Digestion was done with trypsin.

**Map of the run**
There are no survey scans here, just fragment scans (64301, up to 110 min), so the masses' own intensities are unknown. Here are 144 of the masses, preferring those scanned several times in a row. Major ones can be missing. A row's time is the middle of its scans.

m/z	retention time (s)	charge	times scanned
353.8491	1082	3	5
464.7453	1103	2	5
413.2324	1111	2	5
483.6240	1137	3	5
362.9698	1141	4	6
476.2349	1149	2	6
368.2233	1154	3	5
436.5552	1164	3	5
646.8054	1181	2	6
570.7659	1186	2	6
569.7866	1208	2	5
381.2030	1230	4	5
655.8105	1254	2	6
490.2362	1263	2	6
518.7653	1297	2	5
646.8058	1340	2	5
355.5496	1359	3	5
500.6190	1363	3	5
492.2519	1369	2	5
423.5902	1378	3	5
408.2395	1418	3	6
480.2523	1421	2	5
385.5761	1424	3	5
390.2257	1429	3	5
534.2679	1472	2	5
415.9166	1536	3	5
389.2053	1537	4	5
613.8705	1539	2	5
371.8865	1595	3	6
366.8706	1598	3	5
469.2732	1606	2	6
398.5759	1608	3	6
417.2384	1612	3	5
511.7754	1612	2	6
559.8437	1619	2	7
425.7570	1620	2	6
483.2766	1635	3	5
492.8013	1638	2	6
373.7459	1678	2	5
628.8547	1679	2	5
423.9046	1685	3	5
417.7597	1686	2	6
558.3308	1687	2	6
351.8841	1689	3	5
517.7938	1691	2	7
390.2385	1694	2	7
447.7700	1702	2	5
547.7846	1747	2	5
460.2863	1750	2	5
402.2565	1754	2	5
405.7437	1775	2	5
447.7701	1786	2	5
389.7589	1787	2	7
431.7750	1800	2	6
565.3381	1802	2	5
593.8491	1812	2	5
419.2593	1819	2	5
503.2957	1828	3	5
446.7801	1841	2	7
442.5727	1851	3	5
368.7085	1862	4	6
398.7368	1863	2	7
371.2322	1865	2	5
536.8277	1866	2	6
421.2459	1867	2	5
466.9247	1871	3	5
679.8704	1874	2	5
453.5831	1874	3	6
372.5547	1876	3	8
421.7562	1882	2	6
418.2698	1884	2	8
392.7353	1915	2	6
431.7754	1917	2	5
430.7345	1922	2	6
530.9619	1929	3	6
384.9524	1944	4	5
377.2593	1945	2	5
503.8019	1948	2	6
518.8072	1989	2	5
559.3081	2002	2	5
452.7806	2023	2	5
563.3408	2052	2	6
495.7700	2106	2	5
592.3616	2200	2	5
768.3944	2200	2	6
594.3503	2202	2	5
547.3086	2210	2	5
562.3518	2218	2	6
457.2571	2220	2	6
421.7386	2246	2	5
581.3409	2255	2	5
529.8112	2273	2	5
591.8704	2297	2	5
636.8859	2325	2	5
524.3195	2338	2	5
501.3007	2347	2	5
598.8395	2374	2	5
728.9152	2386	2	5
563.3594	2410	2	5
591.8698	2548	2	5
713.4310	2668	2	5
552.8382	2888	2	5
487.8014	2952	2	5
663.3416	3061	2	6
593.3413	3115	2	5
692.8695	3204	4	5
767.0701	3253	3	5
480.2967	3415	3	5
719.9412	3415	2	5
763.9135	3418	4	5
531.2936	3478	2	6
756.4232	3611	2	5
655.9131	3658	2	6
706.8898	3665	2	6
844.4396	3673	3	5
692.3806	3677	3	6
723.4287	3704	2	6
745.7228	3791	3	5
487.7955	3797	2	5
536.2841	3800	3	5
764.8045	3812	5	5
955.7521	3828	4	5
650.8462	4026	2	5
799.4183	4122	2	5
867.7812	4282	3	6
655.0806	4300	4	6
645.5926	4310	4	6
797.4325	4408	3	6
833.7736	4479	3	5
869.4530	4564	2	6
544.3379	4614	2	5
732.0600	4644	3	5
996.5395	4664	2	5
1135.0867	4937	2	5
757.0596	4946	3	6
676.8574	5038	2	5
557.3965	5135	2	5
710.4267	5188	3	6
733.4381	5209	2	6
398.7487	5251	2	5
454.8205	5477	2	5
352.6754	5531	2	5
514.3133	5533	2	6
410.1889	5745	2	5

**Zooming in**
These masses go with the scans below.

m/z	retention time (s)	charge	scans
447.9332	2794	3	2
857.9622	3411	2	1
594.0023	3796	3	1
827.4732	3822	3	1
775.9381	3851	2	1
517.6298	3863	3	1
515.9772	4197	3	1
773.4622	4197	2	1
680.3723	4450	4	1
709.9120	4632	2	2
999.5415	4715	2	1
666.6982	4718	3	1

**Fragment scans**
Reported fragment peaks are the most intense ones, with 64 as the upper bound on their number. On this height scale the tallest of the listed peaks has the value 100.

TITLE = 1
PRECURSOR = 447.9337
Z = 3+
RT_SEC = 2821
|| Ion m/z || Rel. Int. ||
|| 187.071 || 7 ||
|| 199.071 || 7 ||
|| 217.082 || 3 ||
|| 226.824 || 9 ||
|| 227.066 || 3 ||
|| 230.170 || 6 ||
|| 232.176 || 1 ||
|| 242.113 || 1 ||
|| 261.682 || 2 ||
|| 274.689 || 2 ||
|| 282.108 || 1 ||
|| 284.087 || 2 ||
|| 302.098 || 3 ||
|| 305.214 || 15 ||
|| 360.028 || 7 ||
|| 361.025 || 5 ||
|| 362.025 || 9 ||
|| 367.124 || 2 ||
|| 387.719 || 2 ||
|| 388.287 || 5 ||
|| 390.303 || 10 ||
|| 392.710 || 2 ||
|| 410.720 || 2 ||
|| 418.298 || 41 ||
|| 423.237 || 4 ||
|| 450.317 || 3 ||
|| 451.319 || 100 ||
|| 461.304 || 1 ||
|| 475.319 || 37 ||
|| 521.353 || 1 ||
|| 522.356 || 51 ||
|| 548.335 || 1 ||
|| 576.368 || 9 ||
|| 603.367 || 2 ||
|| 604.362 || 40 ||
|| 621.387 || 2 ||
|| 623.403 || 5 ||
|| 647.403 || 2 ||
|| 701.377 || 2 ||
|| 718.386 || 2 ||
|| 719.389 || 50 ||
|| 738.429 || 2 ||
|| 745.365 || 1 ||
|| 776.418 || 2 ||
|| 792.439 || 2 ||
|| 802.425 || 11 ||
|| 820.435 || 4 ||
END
Proposed peptide: (+304.21)-LGEDTAK(+304.21)
Confidence: secure, 99%
Peak assignments: [(187.07, "internal-GE"), (199.07, "internal-DT-H2O"), (217.08, "internal-DT"), (261.68, "y2++"), (284.09, "internal-GED-H2O"), (302.10, "internal-GED"), (305.21, "tag ion"), (390.30, "a1"), (418.30, "b1"), (451.32, "y1"), (475.32, "b2"), (522.36, "y2"), (576.37, "a3"), (604.36, "b3"), (623.40, "y3"), (701.38, "b4-H2O"), (719.39, "b4"), (738.43, "y4"), (792.44, "a5"), (802.43, "b5-H2O"), (820.44, "b5")]

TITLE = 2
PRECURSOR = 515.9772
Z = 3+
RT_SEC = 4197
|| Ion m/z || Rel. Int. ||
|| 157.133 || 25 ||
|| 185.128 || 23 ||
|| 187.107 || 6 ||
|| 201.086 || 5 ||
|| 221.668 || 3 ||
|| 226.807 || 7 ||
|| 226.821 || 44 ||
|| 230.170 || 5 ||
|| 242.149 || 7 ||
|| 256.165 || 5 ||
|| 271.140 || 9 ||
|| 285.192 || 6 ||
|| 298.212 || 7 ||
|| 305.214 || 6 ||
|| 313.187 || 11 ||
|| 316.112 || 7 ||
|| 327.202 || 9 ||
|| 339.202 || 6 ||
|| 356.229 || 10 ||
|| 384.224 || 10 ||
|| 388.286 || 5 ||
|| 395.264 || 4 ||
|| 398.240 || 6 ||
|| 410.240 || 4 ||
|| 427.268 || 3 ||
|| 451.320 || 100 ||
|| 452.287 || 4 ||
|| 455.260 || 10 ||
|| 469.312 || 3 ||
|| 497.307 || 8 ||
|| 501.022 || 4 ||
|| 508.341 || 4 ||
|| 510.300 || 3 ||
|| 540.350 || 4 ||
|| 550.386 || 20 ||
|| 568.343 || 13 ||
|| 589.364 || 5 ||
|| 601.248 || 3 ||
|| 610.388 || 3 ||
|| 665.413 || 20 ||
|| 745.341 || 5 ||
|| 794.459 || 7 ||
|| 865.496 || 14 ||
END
Proposed peptide: AILAAAGIAEDVK(+304.21)
Confidence: secure, 99%
Peak assignments: [(157.13, "a2"), (185.13, "b2"), (201.09, "internal-AE"), (242.15, "internal-AGI"), (256.17, "internal-LAA"), (271.14, "internal-AAAG"), (298.21, "b3"), (305.21, "tag ion"), (313.19, "internal-AAGI"), (316.11, "internal-AED"), (327.20, "internal-LAAA"), (451.32, "y1"), (510.30, "precursor-NH3+++"), (540.35, "a7"), (550.39, "y2"), (568.34, "b7"), (665.41, "y3"), (794.46, "y4"), (865.50, "y5")]

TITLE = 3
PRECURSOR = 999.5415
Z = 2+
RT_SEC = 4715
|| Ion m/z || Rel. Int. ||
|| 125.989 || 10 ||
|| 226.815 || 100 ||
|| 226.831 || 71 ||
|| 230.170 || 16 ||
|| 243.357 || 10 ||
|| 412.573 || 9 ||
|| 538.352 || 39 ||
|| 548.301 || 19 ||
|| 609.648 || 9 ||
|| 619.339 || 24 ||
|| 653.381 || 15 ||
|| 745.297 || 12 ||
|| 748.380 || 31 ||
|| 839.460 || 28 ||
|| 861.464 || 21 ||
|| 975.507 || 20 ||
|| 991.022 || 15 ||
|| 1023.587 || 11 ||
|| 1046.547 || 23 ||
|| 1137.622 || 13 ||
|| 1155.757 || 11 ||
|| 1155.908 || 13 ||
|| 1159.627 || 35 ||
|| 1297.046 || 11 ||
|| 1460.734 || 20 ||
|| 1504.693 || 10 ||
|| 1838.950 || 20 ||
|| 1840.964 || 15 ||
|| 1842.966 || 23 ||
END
Proposed peptide: (+304.21)-NEAELNALWDSK(+304.21)
Confidence: secure, 99%
Peak assignments: [(538.35, "y2"), (548.30, "b2"), (619.34, "b3"), (653.38, "y3"), (748.38, "b4"), (839.46, "y4"), (861.46, "b5"), (975.51, "b6"), (991.02, "precursor-NH3++"), (1023.59, "y6"), (1046.55, "b7"), (1137.62, "y7"), (1159.63, "b8"), (1460.73, "b10")]

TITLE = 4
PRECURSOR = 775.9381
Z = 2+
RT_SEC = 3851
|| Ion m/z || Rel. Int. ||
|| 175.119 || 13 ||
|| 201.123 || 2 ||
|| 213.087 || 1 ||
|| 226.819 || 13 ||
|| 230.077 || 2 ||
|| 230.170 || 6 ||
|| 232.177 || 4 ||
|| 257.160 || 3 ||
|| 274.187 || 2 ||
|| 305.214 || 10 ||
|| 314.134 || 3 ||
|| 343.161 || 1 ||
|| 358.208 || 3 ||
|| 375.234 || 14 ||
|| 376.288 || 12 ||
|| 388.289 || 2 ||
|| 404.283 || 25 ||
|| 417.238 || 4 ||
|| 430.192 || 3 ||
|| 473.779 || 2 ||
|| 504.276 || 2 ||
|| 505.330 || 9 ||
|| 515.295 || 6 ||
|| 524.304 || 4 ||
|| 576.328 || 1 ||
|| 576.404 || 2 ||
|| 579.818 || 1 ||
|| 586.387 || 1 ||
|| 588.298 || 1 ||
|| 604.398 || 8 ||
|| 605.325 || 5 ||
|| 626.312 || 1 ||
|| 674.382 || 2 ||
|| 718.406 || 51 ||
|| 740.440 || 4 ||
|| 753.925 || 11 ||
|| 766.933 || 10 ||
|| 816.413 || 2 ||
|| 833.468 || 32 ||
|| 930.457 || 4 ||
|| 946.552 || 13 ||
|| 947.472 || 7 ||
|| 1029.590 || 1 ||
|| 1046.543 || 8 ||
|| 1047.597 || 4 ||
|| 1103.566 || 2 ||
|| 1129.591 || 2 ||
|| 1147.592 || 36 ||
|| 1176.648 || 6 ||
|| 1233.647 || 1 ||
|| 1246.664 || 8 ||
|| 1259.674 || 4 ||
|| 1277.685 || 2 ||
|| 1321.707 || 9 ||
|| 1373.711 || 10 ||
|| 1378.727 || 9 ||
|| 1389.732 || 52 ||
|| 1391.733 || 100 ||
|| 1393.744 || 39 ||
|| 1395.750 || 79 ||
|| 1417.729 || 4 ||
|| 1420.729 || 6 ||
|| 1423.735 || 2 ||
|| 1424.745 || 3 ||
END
Proposed peptide: (+304.21)-VTVNDITETVR
Confidence: secure, 99%
Peak assignments: [(175.12, "y1"), (201.12, "internal-TV"), (230.08, "internal-ND"), (257.16, "y2-NH3"), (274.19, "y2"), (305.21, "tag ion"), (343.16, "internal-NDI"), (358.21, "y3-NH3"), (375.23, "y3"), (376.29, "a1"), (404.28, "b1"), (430.19, "internal-TVND"), (504.28, "y4"), (505.33, "b2"), (576.40, "a3"), (586.39, "b3-H2O"), (588.30, "y5-NH3"), (604.40, "b3"), (605.33, "y5"), (718.41, "y6"), (766.93, "precursor-H2O++"), (816.41, "y7-NH3"), (833.47, "b5"), (930.46, "y8-NH3"), (946.55, "b6"), (947.47, "y8"), (1029.59, "b7-H2O"), (1046.54, "y9"), (1047.60, "b7"), (1129.59, "y10-H2O"), (1147.59, "y10"), (1176.65, "b8"), (1259.67, "b9-H2O"), (1277.69, "b9")]

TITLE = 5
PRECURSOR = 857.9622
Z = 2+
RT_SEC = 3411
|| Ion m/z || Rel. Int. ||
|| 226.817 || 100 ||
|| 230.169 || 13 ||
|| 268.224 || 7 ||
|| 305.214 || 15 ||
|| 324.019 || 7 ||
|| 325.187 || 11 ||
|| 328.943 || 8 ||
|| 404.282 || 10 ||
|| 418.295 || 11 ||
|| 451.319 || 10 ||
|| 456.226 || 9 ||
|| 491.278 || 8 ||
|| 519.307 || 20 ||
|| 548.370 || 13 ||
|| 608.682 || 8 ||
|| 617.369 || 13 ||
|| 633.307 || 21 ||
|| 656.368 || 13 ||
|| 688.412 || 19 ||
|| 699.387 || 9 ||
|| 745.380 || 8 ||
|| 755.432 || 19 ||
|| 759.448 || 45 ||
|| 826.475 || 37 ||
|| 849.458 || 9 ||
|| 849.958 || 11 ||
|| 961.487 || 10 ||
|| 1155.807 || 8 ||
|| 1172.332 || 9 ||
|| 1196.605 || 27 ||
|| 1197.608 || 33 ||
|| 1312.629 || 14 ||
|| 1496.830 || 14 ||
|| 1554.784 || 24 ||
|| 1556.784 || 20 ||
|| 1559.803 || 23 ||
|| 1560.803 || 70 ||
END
Proposed peptide: (+304.21)-VDHVVVEGTGGWR
Confidence: probable, 90%
Peak assignments: [(305.21, "tag ion"), (404.28, "b1"), (519.31, "b2"), (633.31, "y6"), (656.37, "b3"), (755.43, "b4"), (849.46, "precursor-NH3++"), (849.96, "precursor-NH3++ isotope"), (1196.61, "y11"), (1197.61, "y11 isotope")]

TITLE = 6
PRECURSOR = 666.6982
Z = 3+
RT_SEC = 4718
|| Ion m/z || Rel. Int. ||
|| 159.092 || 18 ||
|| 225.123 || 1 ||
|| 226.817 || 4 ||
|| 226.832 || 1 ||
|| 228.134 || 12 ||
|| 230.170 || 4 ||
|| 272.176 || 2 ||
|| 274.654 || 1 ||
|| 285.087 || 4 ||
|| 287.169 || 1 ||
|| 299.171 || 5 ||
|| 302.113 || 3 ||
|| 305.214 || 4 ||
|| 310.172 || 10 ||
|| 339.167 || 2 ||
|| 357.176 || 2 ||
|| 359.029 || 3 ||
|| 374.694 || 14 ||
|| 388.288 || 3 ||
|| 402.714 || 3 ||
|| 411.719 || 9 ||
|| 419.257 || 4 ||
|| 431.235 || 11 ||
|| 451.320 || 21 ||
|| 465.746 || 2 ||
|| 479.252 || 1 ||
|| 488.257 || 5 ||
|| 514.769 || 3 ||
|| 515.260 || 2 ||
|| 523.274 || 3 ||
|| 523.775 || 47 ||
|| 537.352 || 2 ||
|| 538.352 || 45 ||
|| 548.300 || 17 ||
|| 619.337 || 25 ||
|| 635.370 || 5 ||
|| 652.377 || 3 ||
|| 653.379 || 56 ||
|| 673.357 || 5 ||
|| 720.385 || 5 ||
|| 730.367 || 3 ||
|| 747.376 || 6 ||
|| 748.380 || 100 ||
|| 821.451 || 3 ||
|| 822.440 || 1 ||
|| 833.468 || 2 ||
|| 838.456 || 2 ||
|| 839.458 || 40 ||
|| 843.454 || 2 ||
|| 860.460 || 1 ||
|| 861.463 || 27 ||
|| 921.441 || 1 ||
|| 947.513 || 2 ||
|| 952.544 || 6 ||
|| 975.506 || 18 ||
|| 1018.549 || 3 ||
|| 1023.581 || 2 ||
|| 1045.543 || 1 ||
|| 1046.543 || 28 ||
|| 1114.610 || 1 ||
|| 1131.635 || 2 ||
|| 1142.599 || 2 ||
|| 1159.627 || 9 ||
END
Same neutral mass as scan 3, at another charge and at about the same time. Recurring here: scan 3's b5, b6, b7, b8, y2, y3, y4 and y6.
Proposed peptide: (+304.21)-NEAELNALWDSK(+304.21)
Confidence: secure, 99%
Peak assignments: [(159.09, "imm W"), (228.13, "internal-LN"), (299.17, "internal-LNA"), (302.11, "internal-WD"), (305.21, "tag ion"), (339.17, "internal-ELN-H2O"), (357.18, "internal-ELN"), (411.72, "y4-NH3++"), (419.26, "b1"), (451.32, "y1"), (538.35, "y2"), (548.30, "b2"), (619.34, "b3"), (635.37, "y3-H2O"), (653.38, "y3"), (720.39, "a4"), (730.37, "b4-H2O"), (748.38, "b4"), (821.45, "y4-H2O"), (833.47, "a5"), (839.46, "y4"), (843.45, "b5-H2O"), (861.46, "b5"), (947.51, "a6"), (952.54, "y5"), (975.51, "b6"), (1018.55, "a7"), (1023.58, "y6"), (1046.54, "b7"), (1131.64, "a8"), (1142.60, "b8-NH3"), (1159.63, "b8")]

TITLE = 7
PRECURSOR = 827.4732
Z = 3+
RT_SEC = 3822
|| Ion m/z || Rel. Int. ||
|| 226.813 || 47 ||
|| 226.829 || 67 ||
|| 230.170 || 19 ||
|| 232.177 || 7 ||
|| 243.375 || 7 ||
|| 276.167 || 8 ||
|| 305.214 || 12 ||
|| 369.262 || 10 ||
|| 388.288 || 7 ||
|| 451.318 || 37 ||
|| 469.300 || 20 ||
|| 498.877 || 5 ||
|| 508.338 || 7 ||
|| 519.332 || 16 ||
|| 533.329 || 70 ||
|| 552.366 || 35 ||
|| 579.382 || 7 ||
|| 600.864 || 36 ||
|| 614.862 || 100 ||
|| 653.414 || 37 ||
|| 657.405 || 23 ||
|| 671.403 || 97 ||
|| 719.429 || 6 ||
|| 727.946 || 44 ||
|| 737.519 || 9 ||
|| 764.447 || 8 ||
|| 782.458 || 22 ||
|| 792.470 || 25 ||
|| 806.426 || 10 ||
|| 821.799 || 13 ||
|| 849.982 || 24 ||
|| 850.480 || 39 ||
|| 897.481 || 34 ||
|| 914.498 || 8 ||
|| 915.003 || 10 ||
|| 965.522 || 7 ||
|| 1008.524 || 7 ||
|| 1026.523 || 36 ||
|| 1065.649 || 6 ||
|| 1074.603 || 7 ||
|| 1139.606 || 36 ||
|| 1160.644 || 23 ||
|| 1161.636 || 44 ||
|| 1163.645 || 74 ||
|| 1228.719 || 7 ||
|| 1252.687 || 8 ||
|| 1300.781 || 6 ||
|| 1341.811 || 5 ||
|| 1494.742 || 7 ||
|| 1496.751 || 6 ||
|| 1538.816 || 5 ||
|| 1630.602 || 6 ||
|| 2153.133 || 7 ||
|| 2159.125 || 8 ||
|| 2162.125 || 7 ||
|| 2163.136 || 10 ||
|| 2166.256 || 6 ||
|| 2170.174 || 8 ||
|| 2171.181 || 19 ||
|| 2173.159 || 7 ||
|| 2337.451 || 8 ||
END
Proposed peptide: (+304.21)-K(+304.21)AEQYLLEN(+0.98)ETTK(+304.21)
Confidence: secure, 99%
Peak assignments: [(305.21, "tag ion"), (369.26, "b1++"), (451.32, "y1"), (469.30, "b3++"), (533.33, "b4++"), (552.37, "y2"), (614.86, "b5++"), (653.41, "y3"), (671.40, "b6++"), (719.43, "b7-NH3++"), (727.95, "b7++"), (737.52, "b1"), (764.45, "y4-H2O"), (782.46, "y4"), (792.47, "b8++"), (821.80, "precursor-NH3+++"), (849.98, "b9++"), (850.48, "b9++ isotope"), (897.48, "y5"), (914.50, "b10++"), (915.00, "b10++ isotope"), (1008.52, "y6-H2O"), (1026.52, "y6"), (1065.65, "b4"), (1139.61, "y7"), (1228.72, "b5"), (1252.69, "y8"), (1341.81, "b6")]

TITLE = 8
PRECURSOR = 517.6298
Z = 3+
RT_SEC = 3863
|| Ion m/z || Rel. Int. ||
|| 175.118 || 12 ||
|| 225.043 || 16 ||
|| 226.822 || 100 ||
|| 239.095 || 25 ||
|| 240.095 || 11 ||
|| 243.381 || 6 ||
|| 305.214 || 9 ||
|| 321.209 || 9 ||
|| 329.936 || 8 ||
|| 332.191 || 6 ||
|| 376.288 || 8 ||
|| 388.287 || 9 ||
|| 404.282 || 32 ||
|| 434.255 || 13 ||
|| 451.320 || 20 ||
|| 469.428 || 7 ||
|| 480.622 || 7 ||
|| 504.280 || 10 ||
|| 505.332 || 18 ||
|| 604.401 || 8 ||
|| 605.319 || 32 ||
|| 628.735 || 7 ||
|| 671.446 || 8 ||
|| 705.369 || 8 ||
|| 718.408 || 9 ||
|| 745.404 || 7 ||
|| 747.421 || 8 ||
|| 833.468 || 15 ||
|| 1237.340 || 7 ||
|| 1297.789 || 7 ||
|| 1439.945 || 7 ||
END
Same neutral mass as scan 4, at another charge and at about the same time. Shared peaks include that scan's b1, b2, b3, b5, y1, y4, y5 and y6.
Proposed peptide: (+304.21)-VTVNDITETVR
Confidence: secure, 99%
Peak assignments: [(175.12, "y1"), (305.21, "tag ion"), (376.29, "a1"), (404.28, "b1"), (504.28, "y4"), (505.33, "b2"), (604.40, "b3"), (605.32, "y5"), (718.41, "y6"), (833.47, "b5")]

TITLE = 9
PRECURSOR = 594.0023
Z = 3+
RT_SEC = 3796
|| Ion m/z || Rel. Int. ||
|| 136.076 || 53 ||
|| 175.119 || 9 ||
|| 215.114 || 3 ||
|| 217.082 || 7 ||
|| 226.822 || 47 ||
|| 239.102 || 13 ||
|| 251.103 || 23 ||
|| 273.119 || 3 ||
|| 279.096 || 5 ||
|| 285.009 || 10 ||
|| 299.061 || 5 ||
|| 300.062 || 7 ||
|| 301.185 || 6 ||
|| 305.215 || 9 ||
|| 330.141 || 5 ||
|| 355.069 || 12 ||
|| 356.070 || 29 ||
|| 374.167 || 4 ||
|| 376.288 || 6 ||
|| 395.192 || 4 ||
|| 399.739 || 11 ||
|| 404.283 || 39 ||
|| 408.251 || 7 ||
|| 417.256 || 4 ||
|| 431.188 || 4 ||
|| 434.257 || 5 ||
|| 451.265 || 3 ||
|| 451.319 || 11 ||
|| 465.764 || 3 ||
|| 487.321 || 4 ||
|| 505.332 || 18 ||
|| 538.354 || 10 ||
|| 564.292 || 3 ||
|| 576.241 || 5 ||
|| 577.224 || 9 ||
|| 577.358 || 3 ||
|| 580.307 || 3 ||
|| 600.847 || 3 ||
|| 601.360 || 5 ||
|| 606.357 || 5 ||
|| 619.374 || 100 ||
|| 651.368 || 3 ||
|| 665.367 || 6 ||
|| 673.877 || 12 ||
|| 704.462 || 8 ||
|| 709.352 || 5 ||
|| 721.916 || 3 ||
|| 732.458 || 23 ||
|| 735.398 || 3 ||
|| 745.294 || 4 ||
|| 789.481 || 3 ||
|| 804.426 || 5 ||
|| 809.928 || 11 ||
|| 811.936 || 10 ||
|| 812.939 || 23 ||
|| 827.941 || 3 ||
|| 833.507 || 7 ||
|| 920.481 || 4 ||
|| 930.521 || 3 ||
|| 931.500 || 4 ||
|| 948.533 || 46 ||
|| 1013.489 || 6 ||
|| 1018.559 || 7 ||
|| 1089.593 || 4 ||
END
Proposed peptide: (+304.21)-ETRAPLVEELYR
Confidence: secure, 99%
Peak assignments: [(136.08, "imm Y"), (175.12, "y1"), (305.22, "tag ion"), (434.26, "b1"), (451.27, "y3"), (580.31, "y4"), (600.85, "b8++"), (665.37, "b9++"), (673.88, "y11++"), (709.35, "y5"), (721.92, "b10++"), (1018.56, "y8"), (1089.59, "y9")]

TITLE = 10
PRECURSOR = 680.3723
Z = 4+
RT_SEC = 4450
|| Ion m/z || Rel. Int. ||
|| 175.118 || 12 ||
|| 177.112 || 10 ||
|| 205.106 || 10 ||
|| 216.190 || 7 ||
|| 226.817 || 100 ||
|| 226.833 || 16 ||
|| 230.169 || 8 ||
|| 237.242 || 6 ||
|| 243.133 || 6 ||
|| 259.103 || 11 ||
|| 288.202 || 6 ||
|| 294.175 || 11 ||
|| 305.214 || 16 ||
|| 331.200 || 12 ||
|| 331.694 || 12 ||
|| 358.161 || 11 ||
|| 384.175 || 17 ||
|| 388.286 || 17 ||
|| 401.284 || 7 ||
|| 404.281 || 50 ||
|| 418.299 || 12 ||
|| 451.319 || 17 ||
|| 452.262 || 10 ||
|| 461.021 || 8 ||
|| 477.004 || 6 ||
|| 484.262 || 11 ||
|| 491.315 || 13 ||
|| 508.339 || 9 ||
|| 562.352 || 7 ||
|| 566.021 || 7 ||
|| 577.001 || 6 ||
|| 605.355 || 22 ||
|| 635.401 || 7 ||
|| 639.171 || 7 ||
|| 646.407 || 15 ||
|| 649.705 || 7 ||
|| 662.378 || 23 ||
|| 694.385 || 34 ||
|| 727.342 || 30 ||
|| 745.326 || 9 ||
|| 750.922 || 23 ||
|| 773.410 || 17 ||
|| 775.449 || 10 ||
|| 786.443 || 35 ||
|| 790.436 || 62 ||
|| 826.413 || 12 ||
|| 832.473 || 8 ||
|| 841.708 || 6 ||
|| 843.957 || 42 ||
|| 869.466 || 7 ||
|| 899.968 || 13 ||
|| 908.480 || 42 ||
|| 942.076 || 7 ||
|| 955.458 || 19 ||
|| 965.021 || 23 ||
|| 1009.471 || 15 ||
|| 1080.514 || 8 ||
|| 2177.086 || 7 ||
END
Proposed peptide: (+304.21)-VSNGQLEDALK(+304.21)EVNEATHR
Confidence: secure, 99%
Peak assignments: [(175.12, "y1"), (205.11, "y5+++"), (243.13, "internal-LE"), (259.10, "internal-SNG"), (305.21, "tag ion"), (358.16, "internal-LED"), (404.28, "b1"), (484.26, "y4"), (491.32, "b2"), (562.35, "internal-K(+304.21)E"), (605.36, "b3"), (662.38, "b4"), (694.39, "y9++"), (727.34, "y6"), (750.92, "y10++"), (773.41, "b5-NH3"), (786.44, "y11++"), (790.44, "b5"), (826.41, "y7"), (843.96, "y12++"), (899.97, "y13-NH3++"), (908.48, "y13++"), (955.46, "y8"), (965.02, "y14++")]

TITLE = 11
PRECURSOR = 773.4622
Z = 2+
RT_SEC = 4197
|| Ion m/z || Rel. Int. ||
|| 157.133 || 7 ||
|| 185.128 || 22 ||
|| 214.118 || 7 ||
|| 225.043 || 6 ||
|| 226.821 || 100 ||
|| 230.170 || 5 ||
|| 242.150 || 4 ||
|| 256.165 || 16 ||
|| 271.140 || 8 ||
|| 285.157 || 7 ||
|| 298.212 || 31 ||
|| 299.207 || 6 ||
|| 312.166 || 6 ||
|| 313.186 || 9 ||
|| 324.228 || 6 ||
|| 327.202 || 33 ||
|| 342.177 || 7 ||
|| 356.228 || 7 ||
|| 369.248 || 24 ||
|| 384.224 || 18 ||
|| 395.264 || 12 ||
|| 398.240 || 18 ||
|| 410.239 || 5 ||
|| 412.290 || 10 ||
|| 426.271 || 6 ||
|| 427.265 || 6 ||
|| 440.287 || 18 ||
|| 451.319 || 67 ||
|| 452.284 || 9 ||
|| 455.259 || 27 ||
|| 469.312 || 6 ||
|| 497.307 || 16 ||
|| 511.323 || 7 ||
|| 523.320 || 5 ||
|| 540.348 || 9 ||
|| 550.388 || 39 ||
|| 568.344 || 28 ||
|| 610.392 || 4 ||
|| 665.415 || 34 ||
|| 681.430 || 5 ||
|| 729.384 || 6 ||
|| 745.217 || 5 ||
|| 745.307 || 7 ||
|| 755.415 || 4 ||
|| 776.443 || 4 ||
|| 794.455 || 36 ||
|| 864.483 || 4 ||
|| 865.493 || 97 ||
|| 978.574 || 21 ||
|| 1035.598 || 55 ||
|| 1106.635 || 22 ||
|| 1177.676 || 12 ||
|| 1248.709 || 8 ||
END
The same neutral mass as scan 2, in a different charge state and at about the same time. Shared peaks include that scan's b2, b3, b7, y1, y2, y3, y4 and y5.
Proposed peptide: AILAAAGIAEDVK(+304.21)
Confidence: secure, 99%
Peak assignments: [(157.13, "a2"), (185.13, "b2"), (214.12, "internal-AAA"), (242.15, "internal-AGI"), (256.17, "internal-LAA"), (271.14, "internal-AAAG"), (298.21, "b3"), (313.19, "internal-AAGI"), (327.20, "internal-LAAA"), (369.25, "b4"), (412.29, "a5"), (440.29, "b5"), (451.32, "y1"), (511.32, "b6"), (540.35, "a7"), (550.39, "y2"), (568.34, "b7"), (665.42, "y3"), (681.43, "b8"), (776.44, "y4-H2O"), (794.46, "y4"), (865.49, "y5"), (978.57, "y6"), (1035.60, "y7"), (1106.64, "y8"), (1177.68, "y9"), (1248.71, "y10")]

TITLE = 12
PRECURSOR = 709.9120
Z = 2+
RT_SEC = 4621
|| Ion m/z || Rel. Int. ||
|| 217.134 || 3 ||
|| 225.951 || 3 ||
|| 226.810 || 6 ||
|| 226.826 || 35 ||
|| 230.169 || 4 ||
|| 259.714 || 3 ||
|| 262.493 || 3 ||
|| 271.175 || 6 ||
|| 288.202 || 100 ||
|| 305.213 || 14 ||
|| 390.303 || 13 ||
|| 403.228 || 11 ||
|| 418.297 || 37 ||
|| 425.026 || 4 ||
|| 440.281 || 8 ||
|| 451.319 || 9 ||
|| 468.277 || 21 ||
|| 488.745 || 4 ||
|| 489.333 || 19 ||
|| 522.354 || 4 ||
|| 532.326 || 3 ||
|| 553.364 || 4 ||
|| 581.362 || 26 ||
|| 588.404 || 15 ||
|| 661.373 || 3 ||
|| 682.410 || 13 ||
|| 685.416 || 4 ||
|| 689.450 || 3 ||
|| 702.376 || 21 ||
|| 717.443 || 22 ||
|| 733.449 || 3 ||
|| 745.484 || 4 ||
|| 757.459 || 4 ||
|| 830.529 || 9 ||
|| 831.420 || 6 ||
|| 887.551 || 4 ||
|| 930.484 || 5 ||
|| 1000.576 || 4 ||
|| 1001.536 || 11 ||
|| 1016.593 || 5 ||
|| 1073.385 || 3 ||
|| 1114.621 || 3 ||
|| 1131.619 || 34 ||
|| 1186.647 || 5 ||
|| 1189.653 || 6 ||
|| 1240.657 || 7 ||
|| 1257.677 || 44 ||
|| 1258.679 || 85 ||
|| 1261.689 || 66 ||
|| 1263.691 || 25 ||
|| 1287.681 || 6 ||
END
Proposed peptide: (+304.21)-LAVELGEDLR
Confidence: secure, 99%
Peak assignments: [(271.18, "y2-NH3"), (288.20, "y2"), (305.21, "tag ion"), (390.30, "a1"), (403.23, "y3"), (418.30, "b1"), (489.33, "b2"), (588.40, "b3"), (689.45, "a4"), (702.38, "y6"), (717.44, "b4"), (830.53, "b5"), (831.42, "y7"), (887.55, "b6"), (930.48, "y8"), (1016.59, "b7"), (1131.62, "b8")]

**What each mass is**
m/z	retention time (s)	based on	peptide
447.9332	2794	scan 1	(+304.21)-LGEDTAK(+304.21)
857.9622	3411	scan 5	(+304.21)-VDHVVVEGTGGWR
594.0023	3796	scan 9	(+304.21)-ETRAPLVEELYR
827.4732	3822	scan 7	(+304.21)-K(+304.21)AEQYLLEN(+0.98)ETTK(+304.21)
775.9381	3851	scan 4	(+304.21)-VTVNDITETVR
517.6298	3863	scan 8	(+304.21)-VTVNDITETVR
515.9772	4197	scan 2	AILAAAGIAEDVK(+304.21)
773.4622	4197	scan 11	AILAAAGIAEDVK(+304.21)
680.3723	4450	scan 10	(+304.21)-VSNGQLEDALK(+304.21)EVNEATHR
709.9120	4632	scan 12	(+304.21)-LAVELGEDLR
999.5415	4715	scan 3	(+304.21)-NEAELNALWDSK(+304.21)
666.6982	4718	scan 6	(+304.21)-NEAELNALWDSK(+304.21)